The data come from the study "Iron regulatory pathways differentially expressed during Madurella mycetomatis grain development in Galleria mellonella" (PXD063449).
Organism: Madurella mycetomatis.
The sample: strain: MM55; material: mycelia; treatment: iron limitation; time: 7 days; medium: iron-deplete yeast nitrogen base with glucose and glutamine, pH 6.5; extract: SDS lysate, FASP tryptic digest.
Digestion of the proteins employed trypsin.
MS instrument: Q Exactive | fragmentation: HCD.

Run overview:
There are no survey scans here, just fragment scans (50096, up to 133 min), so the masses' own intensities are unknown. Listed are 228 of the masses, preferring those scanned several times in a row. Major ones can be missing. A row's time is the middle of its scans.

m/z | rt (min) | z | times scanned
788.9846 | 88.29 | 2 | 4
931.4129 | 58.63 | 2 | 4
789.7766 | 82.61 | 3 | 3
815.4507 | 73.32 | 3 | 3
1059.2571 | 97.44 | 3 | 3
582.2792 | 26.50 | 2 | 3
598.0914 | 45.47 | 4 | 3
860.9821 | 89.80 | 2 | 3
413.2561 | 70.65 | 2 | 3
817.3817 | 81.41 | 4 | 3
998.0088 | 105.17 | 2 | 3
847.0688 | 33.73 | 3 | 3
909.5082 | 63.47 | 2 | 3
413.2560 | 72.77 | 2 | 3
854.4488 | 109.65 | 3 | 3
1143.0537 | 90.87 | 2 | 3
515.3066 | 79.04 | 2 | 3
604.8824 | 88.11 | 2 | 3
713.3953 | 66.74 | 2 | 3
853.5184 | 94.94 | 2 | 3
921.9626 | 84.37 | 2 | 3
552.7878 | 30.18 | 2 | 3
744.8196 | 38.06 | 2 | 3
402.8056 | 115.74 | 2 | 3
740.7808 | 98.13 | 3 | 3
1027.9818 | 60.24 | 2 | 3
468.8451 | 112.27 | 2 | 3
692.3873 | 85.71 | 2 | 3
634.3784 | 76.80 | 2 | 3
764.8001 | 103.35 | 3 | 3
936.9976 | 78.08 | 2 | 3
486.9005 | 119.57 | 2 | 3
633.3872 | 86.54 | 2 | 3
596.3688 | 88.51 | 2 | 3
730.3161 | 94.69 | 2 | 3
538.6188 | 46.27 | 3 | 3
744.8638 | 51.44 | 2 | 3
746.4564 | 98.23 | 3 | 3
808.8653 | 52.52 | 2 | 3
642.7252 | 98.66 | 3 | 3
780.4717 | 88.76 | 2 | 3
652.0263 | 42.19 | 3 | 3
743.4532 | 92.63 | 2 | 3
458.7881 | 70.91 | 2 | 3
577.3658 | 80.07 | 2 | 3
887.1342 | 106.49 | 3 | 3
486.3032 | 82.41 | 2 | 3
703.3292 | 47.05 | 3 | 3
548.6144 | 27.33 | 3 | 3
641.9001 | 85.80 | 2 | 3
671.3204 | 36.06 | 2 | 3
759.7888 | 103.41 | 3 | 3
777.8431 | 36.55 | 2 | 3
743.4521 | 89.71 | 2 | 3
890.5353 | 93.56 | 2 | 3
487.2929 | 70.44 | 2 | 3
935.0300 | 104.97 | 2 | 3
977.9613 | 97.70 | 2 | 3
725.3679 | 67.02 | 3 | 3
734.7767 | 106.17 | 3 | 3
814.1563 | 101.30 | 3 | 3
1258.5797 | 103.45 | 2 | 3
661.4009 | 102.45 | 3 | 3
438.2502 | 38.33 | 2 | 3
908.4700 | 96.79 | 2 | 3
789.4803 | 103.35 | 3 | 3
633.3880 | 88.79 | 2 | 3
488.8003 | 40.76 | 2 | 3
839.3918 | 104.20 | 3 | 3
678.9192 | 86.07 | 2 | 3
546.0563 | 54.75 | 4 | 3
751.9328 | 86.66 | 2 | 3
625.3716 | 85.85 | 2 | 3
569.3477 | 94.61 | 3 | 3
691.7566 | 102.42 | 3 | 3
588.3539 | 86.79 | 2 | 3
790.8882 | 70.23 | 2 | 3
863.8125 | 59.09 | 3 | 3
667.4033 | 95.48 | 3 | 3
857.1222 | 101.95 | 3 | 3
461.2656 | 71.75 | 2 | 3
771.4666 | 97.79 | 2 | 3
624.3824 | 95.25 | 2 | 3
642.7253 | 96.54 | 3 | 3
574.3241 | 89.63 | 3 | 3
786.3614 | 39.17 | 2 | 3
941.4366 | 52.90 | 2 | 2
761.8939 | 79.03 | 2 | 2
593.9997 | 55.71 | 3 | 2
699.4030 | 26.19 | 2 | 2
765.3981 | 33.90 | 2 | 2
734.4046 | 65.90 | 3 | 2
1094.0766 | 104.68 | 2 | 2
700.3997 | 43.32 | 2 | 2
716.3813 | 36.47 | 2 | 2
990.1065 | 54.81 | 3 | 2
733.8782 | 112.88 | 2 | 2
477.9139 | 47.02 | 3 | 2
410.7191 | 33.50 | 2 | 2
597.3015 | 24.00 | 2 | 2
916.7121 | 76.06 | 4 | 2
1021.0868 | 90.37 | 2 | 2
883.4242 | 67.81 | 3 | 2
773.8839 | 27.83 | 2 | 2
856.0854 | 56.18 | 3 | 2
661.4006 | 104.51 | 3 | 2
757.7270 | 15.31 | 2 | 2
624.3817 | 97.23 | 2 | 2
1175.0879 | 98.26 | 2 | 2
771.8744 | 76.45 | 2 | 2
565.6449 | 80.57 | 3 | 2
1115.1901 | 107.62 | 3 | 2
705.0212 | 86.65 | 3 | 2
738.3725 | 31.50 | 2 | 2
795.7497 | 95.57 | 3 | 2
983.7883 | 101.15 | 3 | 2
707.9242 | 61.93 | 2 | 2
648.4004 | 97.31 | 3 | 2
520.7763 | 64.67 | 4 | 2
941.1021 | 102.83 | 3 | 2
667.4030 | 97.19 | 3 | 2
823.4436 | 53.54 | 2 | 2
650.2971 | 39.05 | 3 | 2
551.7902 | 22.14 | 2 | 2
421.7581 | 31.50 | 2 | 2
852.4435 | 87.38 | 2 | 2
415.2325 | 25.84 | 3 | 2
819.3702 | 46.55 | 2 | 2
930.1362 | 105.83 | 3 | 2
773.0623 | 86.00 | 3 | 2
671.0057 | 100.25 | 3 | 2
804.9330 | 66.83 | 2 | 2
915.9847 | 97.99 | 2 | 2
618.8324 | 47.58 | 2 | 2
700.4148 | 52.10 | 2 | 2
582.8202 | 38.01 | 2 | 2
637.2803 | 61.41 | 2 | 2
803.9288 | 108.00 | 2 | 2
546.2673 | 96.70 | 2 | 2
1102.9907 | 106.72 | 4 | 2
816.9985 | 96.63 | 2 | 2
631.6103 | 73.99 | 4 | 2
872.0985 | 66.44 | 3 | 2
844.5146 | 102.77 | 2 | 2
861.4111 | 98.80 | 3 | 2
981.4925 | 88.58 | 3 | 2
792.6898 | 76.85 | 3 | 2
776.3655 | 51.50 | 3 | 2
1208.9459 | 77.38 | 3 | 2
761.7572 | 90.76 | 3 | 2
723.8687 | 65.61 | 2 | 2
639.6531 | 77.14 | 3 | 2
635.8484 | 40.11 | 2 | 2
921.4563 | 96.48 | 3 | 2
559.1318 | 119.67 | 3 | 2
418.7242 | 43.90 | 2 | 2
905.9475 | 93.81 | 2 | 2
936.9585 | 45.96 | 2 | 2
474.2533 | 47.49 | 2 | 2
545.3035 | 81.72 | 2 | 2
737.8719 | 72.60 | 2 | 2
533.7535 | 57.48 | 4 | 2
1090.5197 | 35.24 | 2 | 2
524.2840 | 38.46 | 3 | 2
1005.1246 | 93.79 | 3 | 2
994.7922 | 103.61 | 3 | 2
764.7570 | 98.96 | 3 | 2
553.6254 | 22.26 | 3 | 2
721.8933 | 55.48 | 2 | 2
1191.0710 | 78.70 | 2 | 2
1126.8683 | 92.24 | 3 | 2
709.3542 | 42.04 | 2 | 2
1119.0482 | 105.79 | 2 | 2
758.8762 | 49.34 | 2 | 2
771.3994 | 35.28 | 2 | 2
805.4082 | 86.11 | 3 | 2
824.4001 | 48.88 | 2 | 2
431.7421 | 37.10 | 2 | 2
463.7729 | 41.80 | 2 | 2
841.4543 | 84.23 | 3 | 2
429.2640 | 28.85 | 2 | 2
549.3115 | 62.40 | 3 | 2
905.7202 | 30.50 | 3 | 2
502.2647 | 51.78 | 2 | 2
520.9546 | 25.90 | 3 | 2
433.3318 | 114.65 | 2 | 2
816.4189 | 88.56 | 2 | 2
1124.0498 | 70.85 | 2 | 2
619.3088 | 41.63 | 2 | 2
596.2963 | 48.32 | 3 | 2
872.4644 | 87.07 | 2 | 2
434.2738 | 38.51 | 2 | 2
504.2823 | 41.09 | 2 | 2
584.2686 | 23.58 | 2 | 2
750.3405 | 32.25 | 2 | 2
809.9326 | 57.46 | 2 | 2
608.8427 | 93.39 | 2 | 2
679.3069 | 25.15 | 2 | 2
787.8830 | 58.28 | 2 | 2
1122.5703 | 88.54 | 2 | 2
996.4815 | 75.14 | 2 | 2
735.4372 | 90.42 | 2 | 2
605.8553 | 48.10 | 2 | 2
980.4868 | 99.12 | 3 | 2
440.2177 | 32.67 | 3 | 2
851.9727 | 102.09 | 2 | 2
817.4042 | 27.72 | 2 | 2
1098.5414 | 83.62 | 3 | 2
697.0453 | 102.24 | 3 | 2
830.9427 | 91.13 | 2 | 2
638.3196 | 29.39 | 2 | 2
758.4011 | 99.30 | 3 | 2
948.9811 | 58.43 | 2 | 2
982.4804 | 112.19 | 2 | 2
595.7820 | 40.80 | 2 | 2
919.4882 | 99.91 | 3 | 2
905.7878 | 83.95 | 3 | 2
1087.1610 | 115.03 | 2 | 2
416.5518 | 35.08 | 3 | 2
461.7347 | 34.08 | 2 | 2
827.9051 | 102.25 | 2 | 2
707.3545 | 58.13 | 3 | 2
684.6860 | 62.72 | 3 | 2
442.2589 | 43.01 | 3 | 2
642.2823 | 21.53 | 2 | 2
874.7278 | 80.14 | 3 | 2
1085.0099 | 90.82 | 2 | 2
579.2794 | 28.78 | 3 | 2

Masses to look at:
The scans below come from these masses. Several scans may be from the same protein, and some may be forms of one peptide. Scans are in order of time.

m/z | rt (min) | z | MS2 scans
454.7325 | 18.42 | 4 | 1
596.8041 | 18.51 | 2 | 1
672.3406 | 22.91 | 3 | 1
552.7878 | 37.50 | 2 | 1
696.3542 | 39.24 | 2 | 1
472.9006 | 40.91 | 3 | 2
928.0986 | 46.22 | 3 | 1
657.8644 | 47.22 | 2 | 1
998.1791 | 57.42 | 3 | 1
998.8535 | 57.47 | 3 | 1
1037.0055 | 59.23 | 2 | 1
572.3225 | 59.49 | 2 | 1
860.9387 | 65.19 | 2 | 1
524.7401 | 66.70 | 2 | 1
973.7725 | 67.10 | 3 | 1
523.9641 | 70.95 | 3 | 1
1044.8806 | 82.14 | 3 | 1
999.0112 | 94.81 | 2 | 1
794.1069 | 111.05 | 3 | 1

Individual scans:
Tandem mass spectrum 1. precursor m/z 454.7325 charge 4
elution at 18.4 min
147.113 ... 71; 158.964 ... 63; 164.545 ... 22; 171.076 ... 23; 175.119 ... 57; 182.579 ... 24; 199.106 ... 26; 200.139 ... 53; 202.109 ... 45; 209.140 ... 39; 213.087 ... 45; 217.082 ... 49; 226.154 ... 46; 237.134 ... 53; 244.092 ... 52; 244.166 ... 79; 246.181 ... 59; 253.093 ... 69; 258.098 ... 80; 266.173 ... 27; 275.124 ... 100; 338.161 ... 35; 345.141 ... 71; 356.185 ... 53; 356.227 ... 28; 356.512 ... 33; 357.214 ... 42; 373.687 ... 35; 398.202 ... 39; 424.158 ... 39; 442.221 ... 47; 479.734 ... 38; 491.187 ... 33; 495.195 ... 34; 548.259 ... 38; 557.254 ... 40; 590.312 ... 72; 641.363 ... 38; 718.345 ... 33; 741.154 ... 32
Annotated peaks:
* 147.113 = y1 +K
* 246.181 = y2 +V
* 590.312 = y5 +TDQ
* 275.124 = b2 +HH
* 373.687 = b6^2+
* 442.221 = b7^2+ +H
* 338.161 = b8^3+ +E
* 557.254 = b9^2+ +T
* 356.227 = y3-H2O
* 357.214 = y3-NH3
* 356.185 = b3-H2O
* 548.259 = b9-H2O^2+
* 345.141 = internal-TDQ
Possible sequences:
  HHVTDRHETLTDQVK | very strong
Source protein: Protein EMP47 (MMYC01_205271, A0A175W371)

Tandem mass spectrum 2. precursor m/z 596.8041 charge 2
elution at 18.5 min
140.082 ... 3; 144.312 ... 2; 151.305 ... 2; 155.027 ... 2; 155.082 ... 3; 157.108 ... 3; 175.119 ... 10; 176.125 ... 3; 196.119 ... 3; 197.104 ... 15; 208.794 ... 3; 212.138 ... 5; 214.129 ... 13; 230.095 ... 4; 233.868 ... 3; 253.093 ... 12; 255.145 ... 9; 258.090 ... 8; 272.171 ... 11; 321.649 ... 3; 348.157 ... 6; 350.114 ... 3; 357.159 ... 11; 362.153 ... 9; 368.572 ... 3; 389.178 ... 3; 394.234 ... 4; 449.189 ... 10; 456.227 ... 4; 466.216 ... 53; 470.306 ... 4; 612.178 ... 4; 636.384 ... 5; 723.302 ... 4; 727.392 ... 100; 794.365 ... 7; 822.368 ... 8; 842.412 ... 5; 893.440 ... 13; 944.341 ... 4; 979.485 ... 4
Annotated peaks:
* 175.119 = y1 +R
* 272.171 = y2 +P
* 470.306 = y4 +VV
* 727.392 = y6 +PC(+57.02)
* 842.412 = y7 +D
* 979.485 = y8 +H
* 214.129 = b2 +GR
* 466.216 = b4 +HD
* 723.302 = b6 +PC(+57.02)
* 362.153 = b6^2+
* 822.368 = b7 +V
* 157.108 = y1-H2O
* 255.145 = y2-NH3
* 196.119 = b2-H2O
* 197.104 = b2-NH3
* 449.189 = b4-NH3
* 230.095 = internal-PC(+57.02)-CO
* 253.093 = internal-HD
* 258.090 = internal-PC(+57.02)
* 357.159 = internal-PC(+57.02)V
* 456.227 = internal-PC(+57.02)VV
Possible sequences:
  GRHDPC(+57.02)VVPR | very strong
Source protein: Chorismate synthase (MMYC01_208336, A0A175VV46)

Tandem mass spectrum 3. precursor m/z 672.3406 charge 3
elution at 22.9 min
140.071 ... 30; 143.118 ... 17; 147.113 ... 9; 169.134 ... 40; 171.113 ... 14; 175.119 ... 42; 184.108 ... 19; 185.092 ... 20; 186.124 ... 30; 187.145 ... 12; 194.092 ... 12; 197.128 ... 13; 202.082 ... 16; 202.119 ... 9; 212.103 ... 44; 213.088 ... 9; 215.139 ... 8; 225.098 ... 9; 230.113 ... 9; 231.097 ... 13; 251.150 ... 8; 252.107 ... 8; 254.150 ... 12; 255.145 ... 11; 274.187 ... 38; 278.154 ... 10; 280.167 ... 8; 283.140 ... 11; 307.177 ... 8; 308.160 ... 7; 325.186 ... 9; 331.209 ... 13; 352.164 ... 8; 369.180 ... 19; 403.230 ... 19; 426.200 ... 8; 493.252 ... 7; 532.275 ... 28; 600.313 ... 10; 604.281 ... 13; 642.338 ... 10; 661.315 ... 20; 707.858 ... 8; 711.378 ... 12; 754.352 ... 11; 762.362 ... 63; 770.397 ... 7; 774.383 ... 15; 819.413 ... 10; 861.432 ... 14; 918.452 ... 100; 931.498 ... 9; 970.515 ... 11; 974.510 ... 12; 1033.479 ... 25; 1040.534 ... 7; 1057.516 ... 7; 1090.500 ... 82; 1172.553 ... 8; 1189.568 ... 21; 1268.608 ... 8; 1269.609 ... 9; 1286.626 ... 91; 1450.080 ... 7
Annotated peaks:
* 175.119 = y1 +R
* 274.187 = y2 +V
* 403.230 = y3 +E
* 202.119 = y3^2+
* 532.275 = y4 +E
* 661.315 = y5 +E
* 762.362 = y6 +T
* 861.432 = y7 +V
* 918.452 = y8 +G
* 1033.479 = y9 +N(+0.98)
* 1090.500 = y10 +G
* 1189.568 = y11 +V
* 1286.626 = y12 +P
* 707.858 = y13^2+ +K
* 230.113 = b2 +QT
* 1172.553 = y11-NH3
* 1268.608 = y12-H2O
* 212.103 = b2-H2O
* 213.088 = b2-NH3
* 325.186 = b3-H2O
* 711.378 = b7-H2O
* 169.134 = internal-PV-CO
* 186.124 = internal-GK
* 187.145 = internal-TI-CO
* 197.128 = internal-PV
* 202.082 = internal-NS
* 215.139 = internal-TI
* 231.097 = internal-TE
* 254.150 = internal-PVG
* 426.200 = internal-PVGN(+0.98)G
* 1269.609 = y12-H2O 13C
Possible sequences:
  QTINSGKPVGN(+0.98)GVTEEEVR | very strong
Source protein: Chorismate synthase (MMYC01_208336, A0A175VV46)

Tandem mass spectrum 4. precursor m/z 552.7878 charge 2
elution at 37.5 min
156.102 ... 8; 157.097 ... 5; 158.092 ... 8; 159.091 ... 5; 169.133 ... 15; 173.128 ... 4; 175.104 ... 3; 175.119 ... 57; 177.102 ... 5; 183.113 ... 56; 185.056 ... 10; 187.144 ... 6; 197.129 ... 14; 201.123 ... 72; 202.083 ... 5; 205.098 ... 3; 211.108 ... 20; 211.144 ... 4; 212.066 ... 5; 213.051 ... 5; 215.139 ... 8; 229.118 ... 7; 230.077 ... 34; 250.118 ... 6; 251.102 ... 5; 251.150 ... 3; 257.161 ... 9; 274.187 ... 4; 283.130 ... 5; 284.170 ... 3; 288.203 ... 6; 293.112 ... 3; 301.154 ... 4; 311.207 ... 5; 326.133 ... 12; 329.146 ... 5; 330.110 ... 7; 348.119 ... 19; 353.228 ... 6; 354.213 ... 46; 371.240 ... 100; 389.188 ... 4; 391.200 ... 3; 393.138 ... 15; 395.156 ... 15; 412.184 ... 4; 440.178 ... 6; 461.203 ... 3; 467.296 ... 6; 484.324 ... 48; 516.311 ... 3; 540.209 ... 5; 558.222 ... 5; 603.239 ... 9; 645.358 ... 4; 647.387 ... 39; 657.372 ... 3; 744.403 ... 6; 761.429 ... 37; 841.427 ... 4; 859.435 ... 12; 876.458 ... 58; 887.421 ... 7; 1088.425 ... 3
Annotated peaks:
* 175.119 = y1 +R
* 274.187 = y2 +V
* 371.240 = y3 +P
* 484.324 = y4 +L
* 647.387 = y5 +Y
* 761.429 = y6 +N
* 876.458 = y7 +D
* 229.118 = b2 +EV
* 158.092 = y1-NH3
* 257.161 = y2-NH3
* 353.228 = y3-H2O
* 354.213 = y3-NH3
* 467.296 = y4-NH3
* 744.403 = y6-NH3
* 859.435 = y7-NH3
* 211.108 = b2-H2O
* 326.133 = b3-H2O
* 440.178 = b4-H2O
* 603.239 = b5-H2O
* 201.123 = a2
* 169.133 = internal-PV-CO
* 197.129 = internal-PV
* 202.083 = internal-DN-CO
* 211.144 = internal-LP
* 230.077 = internal-DN
* 329.146 = internal-VDN
* 391.200 = internal-NYL
* 393.138 = internal-DNY
Possible sequences:
  EVDNYLPVR | very strong
Source protein: Chorismate synthase (MMYC01_208336, A0A175VV46)

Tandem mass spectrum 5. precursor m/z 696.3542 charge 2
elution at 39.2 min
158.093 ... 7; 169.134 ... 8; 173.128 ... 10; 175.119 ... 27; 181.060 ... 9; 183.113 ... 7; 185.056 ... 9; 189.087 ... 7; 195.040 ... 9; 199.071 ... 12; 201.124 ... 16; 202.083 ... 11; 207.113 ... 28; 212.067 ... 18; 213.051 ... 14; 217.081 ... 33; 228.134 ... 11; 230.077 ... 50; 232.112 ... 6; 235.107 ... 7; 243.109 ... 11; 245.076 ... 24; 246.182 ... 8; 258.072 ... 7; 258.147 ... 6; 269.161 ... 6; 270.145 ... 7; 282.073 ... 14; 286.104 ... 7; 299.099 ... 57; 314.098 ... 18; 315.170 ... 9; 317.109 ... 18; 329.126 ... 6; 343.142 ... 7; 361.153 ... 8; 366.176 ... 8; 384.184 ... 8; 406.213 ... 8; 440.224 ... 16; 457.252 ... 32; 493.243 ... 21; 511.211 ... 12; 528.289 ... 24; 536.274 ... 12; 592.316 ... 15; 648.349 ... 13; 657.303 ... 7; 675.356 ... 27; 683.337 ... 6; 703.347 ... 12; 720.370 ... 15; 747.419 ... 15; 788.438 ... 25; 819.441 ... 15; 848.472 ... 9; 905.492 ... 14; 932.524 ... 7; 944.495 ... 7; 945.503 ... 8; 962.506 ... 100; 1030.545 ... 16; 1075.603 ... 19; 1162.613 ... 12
Annotated peaks:
* 175.119 = y1 +R
* 648.349 = y5
* 747.419 = y6 +V
* 848.472 = y7 +T
* 905.492 = y8 +G
* 962.506 = y9 +G
* 1075.603 = y10 +I
* 1162.613 = y11 +S
* 230.077 = b2 +ND
* 317.109 = b3 +S
* 158.093 = y1-NH3
* 944.495 = y9-H2O
* 212.067 = b2-H2O
* 213.051 = b2-NH3
* 299.099 = b3-H2O
* 202.083 = a2
* 228.134 = internal-IGG
* 258.147 = internal-SIG
* 343.142 = internal-VTC(+57.02)-H2O
* 361.153 = internal-VTC(+57.02)
* 945.503 = y9-H2O 13C
Possible sequences:
  NDSIGGTVTC(+57.02)VIR | very strong
Source protein: Chorismate synthase (MMYC01_208336, A0A175VV46)
Likely interfering peptide: DESELVQVSC(+57.02)VK (2+), giving b2 245.076, y2 246.182, y3 406.213, y4 493.243, y5 592.316, y6 720.370, y7 819.441, y8 932.524

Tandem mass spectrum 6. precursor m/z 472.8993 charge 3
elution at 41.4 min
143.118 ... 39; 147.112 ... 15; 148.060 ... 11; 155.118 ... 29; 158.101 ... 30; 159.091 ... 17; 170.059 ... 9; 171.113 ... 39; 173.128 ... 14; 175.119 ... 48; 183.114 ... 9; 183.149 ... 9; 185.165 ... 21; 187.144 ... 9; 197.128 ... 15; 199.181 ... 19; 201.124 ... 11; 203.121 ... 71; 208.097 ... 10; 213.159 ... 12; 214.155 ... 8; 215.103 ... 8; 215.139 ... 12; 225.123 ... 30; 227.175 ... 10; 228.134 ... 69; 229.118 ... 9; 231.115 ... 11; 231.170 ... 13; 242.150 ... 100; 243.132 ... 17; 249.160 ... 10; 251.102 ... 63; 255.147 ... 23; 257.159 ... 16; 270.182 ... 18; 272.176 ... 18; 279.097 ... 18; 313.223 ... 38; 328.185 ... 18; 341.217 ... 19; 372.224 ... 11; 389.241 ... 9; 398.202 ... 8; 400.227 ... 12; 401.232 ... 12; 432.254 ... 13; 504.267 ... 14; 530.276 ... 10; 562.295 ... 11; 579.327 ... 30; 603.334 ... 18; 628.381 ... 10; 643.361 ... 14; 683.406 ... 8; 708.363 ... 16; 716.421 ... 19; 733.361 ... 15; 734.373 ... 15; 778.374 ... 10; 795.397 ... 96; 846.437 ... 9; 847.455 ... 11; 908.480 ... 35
Annotated peaks:
* 175.119 = y1 +R
* 432.254 = y3 +KE
* 579.327 = y4 +F
* 708.363 = y5 +E
* 795.397 = y6 +S
* 398.202 = y6^2+
* 908.480 = y7 +I
* 231.115 = b2 +MV
* 562.295 = y4-NH3
* 778.374 = y6-NH3
* 203.121 = a2
Possible sequences:
  MVDYISEFKER | very strong
Source protein: Chorismate synthase (MMYC01_208336, A0A175VV46)

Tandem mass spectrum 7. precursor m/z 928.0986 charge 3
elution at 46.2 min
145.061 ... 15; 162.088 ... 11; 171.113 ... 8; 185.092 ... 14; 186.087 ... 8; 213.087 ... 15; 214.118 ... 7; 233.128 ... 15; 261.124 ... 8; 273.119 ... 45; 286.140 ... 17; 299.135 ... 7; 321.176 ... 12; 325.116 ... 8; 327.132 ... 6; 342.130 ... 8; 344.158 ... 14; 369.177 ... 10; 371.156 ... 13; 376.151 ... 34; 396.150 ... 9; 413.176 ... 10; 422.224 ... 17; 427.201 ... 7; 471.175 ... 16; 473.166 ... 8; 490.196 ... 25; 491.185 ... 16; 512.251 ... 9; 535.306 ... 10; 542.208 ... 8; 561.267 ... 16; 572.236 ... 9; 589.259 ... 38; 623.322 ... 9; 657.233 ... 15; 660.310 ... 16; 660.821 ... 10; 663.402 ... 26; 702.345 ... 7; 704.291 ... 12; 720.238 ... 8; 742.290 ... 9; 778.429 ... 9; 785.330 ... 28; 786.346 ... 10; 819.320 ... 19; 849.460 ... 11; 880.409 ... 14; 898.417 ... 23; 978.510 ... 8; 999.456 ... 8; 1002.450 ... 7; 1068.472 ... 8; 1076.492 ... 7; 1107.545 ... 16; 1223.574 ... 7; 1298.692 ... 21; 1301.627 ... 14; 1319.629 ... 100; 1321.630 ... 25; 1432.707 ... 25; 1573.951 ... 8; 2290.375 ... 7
Annotated peaks:
* 321.176 = y3 +SSK
* 422.224 = y4 +T
* 535.306 = y5 +I
* 663.402 = y6 +K
* 778.429 = y7 +D
* 849.460 = y8 +A
* 978.510 = y9 +E
* 1107.545 = y10 +E
* 1319.629 = y12 +PD
* 660.310 = y12^2+
* 1432.707 = y13 +I
* 898.417 = y25^3+
* 145.061 = b2 +SG
* 273.119 = b3 +Q
* 344.158 = b4 +A
* 1301.627 = y12-H2O
* 327.132 = b4-NH3
* 413.176 = b5-H2O
* 512.251 = b6-H2O
* 742.290 = b8-H2O
* 342.130 = internal-PDE
* 376.151 = internal-DPY
* 471.175 = internal-PDEE
* 490.196 = internal-PYDN
* 542.208 = internal-PDEEA
* 589.259 = internal-PYDNV
* 657.233 = internal-PDEEAD
* 702.345 = internal-PYDNVI
Possible sequences:
  SGQASVDDPYDNVIPDEEADKITSSK picked at isotope +2 | very strong
Source protein: Protein EMP47 (MMYC01_205271, A0A175W371)

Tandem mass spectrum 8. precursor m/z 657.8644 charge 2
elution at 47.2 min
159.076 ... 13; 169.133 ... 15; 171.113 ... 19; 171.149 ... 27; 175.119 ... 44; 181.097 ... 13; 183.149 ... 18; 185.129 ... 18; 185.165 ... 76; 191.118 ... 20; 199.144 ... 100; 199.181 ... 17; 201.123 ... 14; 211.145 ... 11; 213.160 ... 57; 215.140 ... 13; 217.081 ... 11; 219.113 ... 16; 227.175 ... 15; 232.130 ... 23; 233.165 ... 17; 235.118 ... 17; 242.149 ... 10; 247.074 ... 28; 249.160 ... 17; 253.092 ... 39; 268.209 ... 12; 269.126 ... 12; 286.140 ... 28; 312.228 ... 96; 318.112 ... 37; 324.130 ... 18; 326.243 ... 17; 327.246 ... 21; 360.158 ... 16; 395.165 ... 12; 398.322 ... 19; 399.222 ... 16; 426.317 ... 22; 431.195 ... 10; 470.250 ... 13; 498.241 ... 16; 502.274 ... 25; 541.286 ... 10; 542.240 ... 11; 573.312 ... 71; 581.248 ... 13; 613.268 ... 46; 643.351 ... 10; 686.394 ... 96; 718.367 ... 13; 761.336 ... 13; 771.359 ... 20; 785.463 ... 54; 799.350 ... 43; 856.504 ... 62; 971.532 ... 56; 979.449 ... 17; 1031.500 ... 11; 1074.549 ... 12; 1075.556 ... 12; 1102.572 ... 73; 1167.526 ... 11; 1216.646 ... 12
Annotated peaks:
* 175.119 = y1 +R
* 502.274 = y4 +QQA
* 573.312 = y5 +A
* 686.394 = y6 +L
* 785.463 = y7 +V
* 856.504 = y8 +A
* 971.532 = y9 +D
* 1102.572 = y10 +M
* 213.160 = b2 +VL
* 185.165 = a2
* 286.140 = internal-DAV
* 318.112 = internal-MDA
* 360.158 = internal-LMD
* 399.222 = internal-DAVL
* 431.195 = internal-LMDA
Possible sequences:
  VLMDAVLAQQAR | very strong
Source protein: Chorismate synthase (MMYC01_208336, A0A175VV46)

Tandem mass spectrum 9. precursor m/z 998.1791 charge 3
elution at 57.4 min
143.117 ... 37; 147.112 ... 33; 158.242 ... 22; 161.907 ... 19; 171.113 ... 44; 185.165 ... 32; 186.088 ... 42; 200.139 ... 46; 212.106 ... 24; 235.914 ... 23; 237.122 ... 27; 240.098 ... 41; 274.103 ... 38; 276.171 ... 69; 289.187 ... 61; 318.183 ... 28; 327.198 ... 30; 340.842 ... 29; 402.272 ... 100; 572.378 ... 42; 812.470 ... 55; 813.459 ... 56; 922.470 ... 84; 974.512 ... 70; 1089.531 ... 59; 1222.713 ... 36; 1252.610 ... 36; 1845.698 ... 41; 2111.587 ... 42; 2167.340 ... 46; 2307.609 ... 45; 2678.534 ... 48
Annotated peaks:
* 147.112 = y1 +K
* 289.187 = y3 +AA
* 402.272 = y4 +L
* 572.378 = y6 +GI
* 974.512 = y10
* 1089.531 = y11 +D
* 1252.610 = y12 +Y
* 171.113 = b2 +VA
* 318.183 = b3 +F
* 812.470 = b8
* 200.139 = y2-H2O
* 143.117 = a2
* 186.088 = internal-GQ
* 274.103 = internal-GES
* 276.171 = internal-FK
Possible sequences:
  VAFKPPATIGQEQVTATYDGESEGILAAK picked at isotope +1 | weak
  VAFKPPATIGQEQ(+0.98)VTATYDGESEGILAAK | very weak
  VAFKPPATIGQ(+0.98)EQVTATYDGESEGILAAK | very weak
The 1 Da shift has two readings: isotope or deamidation.
Source protein: Chorismate synthase (MMYC01_208336, A0A175VV46)

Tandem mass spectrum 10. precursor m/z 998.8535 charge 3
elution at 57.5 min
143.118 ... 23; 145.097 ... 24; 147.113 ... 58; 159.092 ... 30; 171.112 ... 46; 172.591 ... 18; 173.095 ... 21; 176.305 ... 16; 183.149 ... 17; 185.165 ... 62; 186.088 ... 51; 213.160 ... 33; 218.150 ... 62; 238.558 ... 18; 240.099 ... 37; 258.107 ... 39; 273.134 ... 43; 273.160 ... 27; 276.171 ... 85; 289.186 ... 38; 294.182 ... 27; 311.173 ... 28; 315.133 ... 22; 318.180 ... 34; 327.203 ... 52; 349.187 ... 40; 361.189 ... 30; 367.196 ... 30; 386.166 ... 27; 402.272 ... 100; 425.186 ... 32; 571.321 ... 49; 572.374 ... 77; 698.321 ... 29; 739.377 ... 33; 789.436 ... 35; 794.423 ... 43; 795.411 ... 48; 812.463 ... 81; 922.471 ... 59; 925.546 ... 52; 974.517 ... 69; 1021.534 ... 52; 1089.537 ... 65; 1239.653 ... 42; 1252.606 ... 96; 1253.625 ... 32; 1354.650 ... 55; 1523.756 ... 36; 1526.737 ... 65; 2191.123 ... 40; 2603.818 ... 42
Annotated peaks:
* 147.113 = y1 +K
* 218.150 = y2 +A
* 289.186 = y3 +A
* 145.097 = y3^2+
* 402.272 = y4 +L
* 572.374 = y6 +GI
* 974.517 = y10
* 1089.537 = y11 +D
* 1252.606 = y12 +Y
* 171.112 = b2 +VA
* 318.180 = b3 +F
* 812.463 = b8
* 925.546 = b9 +I
* 1239.653 = b12 +GQE
* 143.118 = a2
* 367.196 = internal-PPAT
* 386.166 = internal-QEQ
Possible sequences:
  VAFKPPATIGQEQVTATYDGESEGILAAK picked at isotope +3 | strong
Source protein: Chorismate synthase (MMYC01_208336, A0A175VV46)

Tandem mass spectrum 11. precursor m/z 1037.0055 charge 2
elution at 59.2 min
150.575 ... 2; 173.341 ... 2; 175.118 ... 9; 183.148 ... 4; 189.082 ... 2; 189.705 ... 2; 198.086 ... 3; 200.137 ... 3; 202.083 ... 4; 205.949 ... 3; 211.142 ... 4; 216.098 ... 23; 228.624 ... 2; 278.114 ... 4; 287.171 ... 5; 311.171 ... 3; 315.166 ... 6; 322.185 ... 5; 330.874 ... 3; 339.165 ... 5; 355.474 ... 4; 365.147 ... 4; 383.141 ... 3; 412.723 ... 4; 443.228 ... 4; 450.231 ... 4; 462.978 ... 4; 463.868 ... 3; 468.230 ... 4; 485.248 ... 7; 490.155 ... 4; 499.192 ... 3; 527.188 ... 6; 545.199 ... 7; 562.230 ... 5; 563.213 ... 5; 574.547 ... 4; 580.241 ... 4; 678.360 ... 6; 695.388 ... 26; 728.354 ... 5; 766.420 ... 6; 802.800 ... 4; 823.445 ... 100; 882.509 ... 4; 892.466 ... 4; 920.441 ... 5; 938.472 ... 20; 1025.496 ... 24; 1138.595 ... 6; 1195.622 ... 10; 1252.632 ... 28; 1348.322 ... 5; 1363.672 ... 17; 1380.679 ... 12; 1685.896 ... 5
Annotated peaks:
* 175.118 = y1 +R
* 322.185 = y2 +F
* 485.248 = y3 +Y
* 695.388 = y5 +PI
* 766.420 = y6 +A
* 823.445 = y7 +G
* 938.472 = y8 +N(+0.98)
* 1025.496 = y9 +S
* 1138.595 = y10 +I
* 1195.622 = y11 +G
* 1252.632 = y12 +G
* 1380.679 = y13 +Q
* 216.098 = b2 +TN
* 580.241 = b6
* 468.230 = y3-NH3
* 678.360 = y5-NH3
* 1363.672 = y13-NH3
* 920.441 = y18-H2O^2+
* 198.086 = b2-H2O
* 562.230 = b6-H2O
* 563.213 = b6-NH3
* 183.148 = internal-PI-CO
* 202.083 = internal-SGG
* 211.142 = internal-PI
* 278.114 = internal-NY
* 315.166 = internal-SGGI
* 365.147 = internal-NYS
Possible sequences:
  TNYSGGIQGGISN(+0.98)GAPIYFR | very strong
Source protein: Chorismate synthase (MMYC01_208336, A0A175VV46)

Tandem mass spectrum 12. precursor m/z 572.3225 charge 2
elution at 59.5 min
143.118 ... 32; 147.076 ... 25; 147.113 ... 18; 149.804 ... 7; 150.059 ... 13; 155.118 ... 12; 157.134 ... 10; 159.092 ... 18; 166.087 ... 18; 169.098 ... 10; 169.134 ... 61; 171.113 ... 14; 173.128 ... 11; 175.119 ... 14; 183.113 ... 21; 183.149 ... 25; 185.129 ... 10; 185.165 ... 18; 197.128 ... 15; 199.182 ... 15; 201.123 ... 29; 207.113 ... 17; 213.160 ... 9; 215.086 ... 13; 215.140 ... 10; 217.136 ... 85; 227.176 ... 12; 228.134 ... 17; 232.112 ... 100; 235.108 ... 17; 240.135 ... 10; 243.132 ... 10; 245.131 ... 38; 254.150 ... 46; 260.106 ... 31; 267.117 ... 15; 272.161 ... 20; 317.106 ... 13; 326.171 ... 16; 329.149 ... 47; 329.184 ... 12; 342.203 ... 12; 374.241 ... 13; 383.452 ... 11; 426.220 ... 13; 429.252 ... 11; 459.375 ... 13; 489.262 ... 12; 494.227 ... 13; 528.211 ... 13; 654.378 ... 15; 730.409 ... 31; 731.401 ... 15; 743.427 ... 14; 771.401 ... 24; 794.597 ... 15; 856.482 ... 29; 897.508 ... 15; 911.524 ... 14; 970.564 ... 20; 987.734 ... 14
Annotated peaks: nothing assigned
Possible sequences: not identified

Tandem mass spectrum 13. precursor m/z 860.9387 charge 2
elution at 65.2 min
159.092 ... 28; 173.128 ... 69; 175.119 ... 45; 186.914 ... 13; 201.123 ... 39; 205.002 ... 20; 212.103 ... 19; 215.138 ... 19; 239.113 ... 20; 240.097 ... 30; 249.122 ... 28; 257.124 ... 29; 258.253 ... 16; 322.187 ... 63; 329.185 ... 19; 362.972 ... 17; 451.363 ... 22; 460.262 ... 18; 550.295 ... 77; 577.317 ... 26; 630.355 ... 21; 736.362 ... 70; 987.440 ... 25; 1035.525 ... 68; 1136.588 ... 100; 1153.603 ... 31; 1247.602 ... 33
Annotated peaks:
* 175.119 = y1 +R
* 322.187 = y2 +F
* 550.295 = y4 +VE
* 736.362 = y6 +AD
* 1035.525 = y8 +WI
* 201.123 = b2 +SL
* 329.185 = b3 +Q
* 1247.602 = y10-NH3
* 173.128 = a2
* 257.124 = internal-QQ
* 159.092 = imm W
Possible sequences:
  SLQQQTWIADVEFR | very strong
Source protein: Protein EMP47 (MMYC01_205271, A0A175W371)

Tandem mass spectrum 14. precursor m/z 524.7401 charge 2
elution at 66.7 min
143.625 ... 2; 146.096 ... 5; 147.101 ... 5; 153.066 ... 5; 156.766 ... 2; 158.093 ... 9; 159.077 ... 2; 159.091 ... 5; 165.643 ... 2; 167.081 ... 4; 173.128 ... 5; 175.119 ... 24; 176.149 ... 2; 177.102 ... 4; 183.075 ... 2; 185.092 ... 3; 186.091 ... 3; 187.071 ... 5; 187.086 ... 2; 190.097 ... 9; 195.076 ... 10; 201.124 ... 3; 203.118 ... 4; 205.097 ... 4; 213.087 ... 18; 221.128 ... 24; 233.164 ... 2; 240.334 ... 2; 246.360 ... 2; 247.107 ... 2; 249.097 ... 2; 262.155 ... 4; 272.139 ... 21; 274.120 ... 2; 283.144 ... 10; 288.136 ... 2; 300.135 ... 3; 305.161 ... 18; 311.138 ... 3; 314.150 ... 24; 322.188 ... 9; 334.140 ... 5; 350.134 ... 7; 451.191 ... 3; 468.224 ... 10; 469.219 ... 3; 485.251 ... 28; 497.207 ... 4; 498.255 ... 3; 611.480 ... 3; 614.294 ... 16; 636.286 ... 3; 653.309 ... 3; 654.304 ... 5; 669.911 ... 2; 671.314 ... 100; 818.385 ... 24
Annotated peaks:
* 175.119 = y1 +R
* 322.188 = y2 +F
* 485.251 = y3 +Y
* 614.294 = y4 +E
* 671.314 = y5 +G
* 818.385 = y6 +F
* 158.093 = y1-NH3
* 305.161 = y2-NH3
* 468.224 = y3-NH3
* 653.309 = y5-H2O
* 213.087 = b2-H2O
* 159.077 = internal-GE-CO
* 177.102 = internal-FG-CO
* 187.071 = internal-GE
* 205.097 = internal-FG
* 283.144 = internal-YF-CO
* 311.138 = internal-YF
* 334.140 = internal-FGE
* 350.134 = internal-GEY
* 497.207 = internal-FGEY
Possible sequences:
  (+42.01)-STFGEYFR | very strong
Source protein: Chorismate synthase (MMYC01_208336, A0A175VV46)

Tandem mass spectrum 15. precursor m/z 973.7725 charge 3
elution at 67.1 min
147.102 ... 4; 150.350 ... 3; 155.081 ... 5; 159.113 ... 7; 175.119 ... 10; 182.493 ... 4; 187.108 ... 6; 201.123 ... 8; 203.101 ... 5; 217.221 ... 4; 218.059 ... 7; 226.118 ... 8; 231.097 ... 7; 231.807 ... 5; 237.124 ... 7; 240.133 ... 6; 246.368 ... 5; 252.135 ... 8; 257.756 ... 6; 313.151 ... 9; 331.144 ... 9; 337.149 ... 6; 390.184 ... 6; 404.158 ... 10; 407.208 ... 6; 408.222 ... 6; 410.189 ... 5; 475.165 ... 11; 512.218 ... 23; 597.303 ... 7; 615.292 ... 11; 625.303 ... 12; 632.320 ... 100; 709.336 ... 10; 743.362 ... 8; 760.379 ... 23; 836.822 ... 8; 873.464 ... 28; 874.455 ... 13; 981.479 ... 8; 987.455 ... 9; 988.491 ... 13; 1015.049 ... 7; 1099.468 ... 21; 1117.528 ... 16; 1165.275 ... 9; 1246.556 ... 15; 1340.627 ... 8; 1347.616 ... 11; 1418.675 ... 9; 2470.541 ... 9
Annotated peaks:
* 175.119 = y1 +R
* 407.208 = y3 +MT
* 632.320 = y5 +PQ
* 760.379 = y6 +Q
* 873.464 = y7 +I
* 988.491 = y8 +D
* 1117.528 = y9 +E
* 1347.616 = y11 +TE
* 187.108 = b2 +SV
* 404.158 = b4 +GC(+57.02)
* 390.184 = y3-NH3
* 615.292 = y5-NH3
* 226.118 = b3-H2O
* 159.113 = a2
* 155.081 = internal-PG
* 203.101 = internal-TE-CO
* 218.059 = internal-GC(+57.02)
* 231.097 = internal-TE
* 252.135 = internal-PPG
* 331.144 = internal-GC(+57.02)I
* 475.165 = internal-TEED
* 512.218 = internal-PPGME
* 625.303 = internal-PPGMEL
Possible sequences:
  SVGC(+57.02)IVDGC(+57.02)PPGMELTEEDIQPQMTR | strong
Source protein: Chorismate synthase (MMYC01_208336, A0A175VV46)

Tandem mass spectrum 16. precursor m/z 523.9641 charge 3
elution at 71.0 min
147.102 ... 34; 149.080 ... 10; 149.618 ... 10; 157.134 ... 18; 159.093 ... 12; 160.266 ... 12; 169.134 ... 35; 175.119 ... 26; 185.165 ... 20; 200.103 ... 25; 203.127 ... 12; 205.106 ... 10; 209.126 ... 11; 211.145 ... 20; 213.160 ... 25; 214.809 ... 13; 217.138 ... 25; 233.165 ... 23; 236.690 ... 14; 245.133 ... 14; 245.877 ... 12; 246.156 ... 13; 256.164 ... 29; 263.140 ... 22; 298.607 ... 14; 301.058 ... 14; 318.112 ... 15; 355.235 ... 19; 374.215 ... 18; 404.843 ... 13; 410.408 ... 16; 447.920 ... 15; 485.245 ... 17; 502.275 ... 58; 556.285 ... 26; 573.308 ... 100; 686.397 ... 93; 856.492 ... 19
Compared with scan 8, this peptide measures about 255.16 Da heavier. The peaks in common include that scan's y1, y4, y5, y6 and y8.
Annotated peaks:
* 175.119 = y1 +R
* 246.156 = y2 +A
* 374.215 = y3 +Q
* 502.275 = y4 +Q
* 573.308 = y5 +A
* 686.397 = y6 +L
* 856.492 = y8 +AV
* 256.164 = b3 +AAL
* 355.235 = b4 +V
* 485.245 = y4-NH3
* 556.285 = y5-NH3
* 185.165 = internal-LV-CO
* 200.103 = internal-AQ
* 213.160 = internal-LV
* 217.138 = internal-LM-CO
* 245.133 = internal-LM
* 318.112 = internal-MDA
Possible sequences:
  AALVLMDAVLAQQAR | very strong
Source protein: Chorismate synthase (MMYC01_208336, A0A175VV46)

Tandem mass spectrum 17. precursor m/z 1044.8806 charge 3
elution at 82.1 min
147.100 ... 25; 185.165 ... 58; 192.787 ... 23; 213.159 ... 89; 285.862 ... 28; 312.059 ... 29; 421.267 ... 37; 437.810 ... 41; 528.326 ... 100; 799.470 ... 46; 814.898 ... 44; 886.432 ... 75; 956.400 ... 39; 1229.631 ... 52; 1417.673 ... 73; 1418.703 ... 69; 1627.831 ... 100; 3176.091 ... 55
Annotated peaks:
* 528.326 = y4
* 886.432 = y7 +NED
* 1229.631 = y10 +MVL
* 1417.673 = y12 +GM
* 1627.831 = y14 +PI
* 213.159 = b2 +VL
* 185.165 = a2
Possible sequences:
  VLIQSGTEFGVTLGTPIGMMVLNEDQRPK picked at isotope +2 | weak
Source protein: Chorismate synthase (MMYC01_208336, A0A175VV46), if the peptide is right

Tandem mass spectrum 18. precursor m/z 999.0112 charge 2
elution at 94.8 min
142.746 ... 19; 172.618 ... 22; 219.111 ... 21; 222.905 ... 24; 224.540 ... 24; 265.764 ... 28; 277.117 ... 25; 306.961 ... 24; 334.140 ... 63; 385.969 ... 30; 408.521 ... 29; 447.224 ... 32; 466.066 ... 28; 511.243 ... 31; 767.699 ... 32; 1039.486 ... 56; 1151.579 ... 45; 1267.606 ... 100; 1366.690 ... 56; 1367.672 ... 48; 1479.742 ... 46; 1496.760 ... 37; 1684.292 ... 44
Annotated peaks:
* 1039.486 = y10
* 1267.606 = y12 +ID
* 1366.690 = y13 +V
* 1479.742 = y14 +L
* 277.117 = b2 +FE
* 334.140 = b3 +G
* 447.224 = b4 +L
* 511.243 = y10-H2O^2+
Possible sequences:
  FEGLALVIDQFSGSGGMLR | strong
Source protein: Protein EMP47 (MMYC01_205271, A0A175W371)

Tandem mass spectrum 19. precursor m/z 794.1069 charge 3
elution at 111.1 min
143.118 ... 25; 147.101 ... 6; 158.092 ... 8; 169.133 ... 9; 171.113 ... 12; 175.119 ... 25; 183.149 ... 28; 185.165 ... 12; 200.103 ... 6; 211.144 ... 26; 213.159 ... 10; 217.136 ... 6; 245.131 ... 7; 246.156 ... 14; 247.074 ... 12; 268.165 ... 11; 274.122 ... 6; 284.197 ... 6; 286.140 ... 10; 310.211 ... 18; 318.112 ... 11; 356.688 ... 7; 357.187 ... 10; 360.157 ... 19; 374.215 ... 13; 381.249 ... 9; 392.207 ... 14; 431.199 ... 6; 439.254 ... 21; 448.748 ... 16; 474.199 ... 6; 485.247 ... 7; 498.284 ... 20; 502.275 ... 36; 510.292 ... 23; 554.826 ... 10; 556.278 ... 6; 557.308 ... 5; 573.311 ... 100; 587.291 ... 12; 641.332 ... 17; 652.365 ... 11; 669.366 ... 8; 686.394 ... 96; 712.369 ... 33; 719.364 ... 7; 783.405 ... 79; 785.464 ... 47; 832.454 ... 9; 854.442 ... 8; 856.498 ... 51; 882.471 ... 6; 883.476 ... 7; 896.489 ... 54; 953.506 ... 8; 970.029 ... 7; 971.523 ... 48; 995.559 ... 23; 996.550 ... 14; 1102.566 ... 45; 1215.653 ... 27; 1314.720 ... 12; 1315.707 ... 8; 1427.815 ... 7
Against scan 16, the neutral mass is about 810.43 Da heavier. The peaks in common include scan 16's y1, y2, y3, y4, y5, y6 and y8.
Annotated peaks:
* 175.119 = y1 +R
* 246.156 = y2 +A
* 374.215 = y3 +Q
* 502.275 = y4 +Q
* 573.311 = y5 +A
* 686.394 = y6 +L
* 785.464 = y7 +V
* 856.498 = y8 +A
* 971.523 = y9 +D
* 1102.566 = y10 +M
* 1215.653 = y11 +L
* 1314.720 = y12 +V
* 1427.815 = y13 +L
* 171.113 = b2 +AV
* 268.165 = b3 +P
* 381.249 = b4 +I
* 882.471 = b9
* 953.506 = b10 +A
* 158.092 = y1-NH3
* 357.187 = y3-NH3
* 485.247 = y4-NH3
* 556.278 = y5-NH3
* 669.366 = y6-NH3
* 143.118 = a2
* 183.149 = internal-PI-CO
* 185.165 = internal-IV-CO
* 200.103 = internal-AQ
* 211.144 = internal-PI
* 213.159 = internal-IV
* 217.136 = internal-LM-CO
* 245.131 = internal-LM
* 247.074 = internal-MD
* 274.122 = internal-AMA
* 284.197 = internal-ALV
* 286.140 = internal-DAV
* 310.211 = internal-VPI
* 318.112 = internal-MDA
* 360.157 = internal-LMD
* 431.199 = internal-VEAM
* 439.254 = internal-PIVE
* 510.292 = internal-PIVEA
* 641.332 = internal-PIVEAM
* 883.476 = b9 13C
Possible sequences:
  AVPIVEAMAALVLMDAVLAQQAR | very strong
Source protein: Chorismate synthase (MMYC01_208336, A0A175VV46)

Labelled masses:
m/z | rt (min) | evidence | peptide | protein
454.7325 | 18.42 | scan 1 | HHVTDRHETLTDQVK | Protein EMP47 (A0A175W371)
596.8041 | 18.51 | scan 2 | GRHDPC(+57.02)VVPR | Chorismate synthase (A0A175VV46)
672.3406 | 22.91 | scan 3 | QTINSGKPVGN(+0.98)GVTEEEVR | Chorismate synthase (A0A175VV46)
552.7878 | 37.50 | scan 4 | EVDNYLPVR | Chorismate synthase (A0A175VV46)
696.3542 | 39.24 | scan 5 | NDSIGGTVTC(+57.02)VIR | Chorismate synthase (A0A175VV46)
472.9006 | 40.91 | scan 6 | MVDYISEFKER | Chorismate synthase (A0A175VV46)
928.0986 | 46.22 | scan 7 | SGQASVDDPYDNVIPDEEADKITSSK picked at isotope +2 | Protein EMP47 (A0A175W371)
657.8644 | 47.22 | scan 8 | VLMDAVLAQQAR | Chorismate synthase (A0A175VV46)
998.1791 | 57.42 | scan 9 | VAFKPPATIGQEQVTATYDGESEGILAAK picked at isotope +1 (uncertain) | Chorismate synthase (A0A175VV46)
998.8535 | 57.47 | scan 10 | VAFKPPATIGQEQVTATYDGESEGILAAK picked at isotope +3 | Chorismate synthase (A0A175VV46)
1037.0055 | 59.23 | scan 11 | TNYSGGIQGGISN(+0.98)GAPIYFR | Chorismate synthase (A0A175VV46)
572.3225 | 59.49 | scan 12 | unassigned | -
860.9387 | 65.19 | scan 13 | SLQQQTWIADVEFR | Protein EMP47 (A0A175W371)
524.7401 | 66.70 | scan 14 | (+42.01)-STFGEYFR | Chorismate synthase (A0A175VV46)
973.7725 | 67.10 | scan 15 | SVGC(+57.02)IVDGC(+57.02)PPGMELTEEDIQPQMTR | Chorismate synthase (A0A175VV46)
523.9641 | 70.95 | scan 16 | AALVLMDAVLAQQAR | Chorismate synthase (A0A175VV46)
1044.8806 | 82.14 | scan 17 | VLIQSGTEFGVTLGTPIGMMVLNEDQRPK picked at isotope +2 (uncertain) | Chorismate synthase (A0A175VV46), if the peptide is right
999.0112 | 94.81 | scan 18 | FEGLALVIDQFSGSGGMLR | Protein EMP47 (A0A175W371)
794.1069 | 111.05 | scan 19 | AVPIVEAMAALVLMDAVLAQQAR | Chorismate synthase (A0A175VV46)

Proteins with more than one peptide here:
- Scans 1, 7, 13 and 18: 4 peptides of Protein EMP47 (MMYC01_205271, A0A175W371). These scans cover residues 80-93, 127-145, 287-312 and 404-418 of its 457 residues.
- Scans 2, 3, 4, 5, 6, 8, 9, 10, 11, 14, 15, 16 and 19: 12 peptides of Chorismate synthase (MMYC01_208336, A0A175VV46). These scans cover residues 2-9, 20-45, 192-200, 210-233, 315-396 and 408-426 of its 428 residues. Scan 17 may belong here too.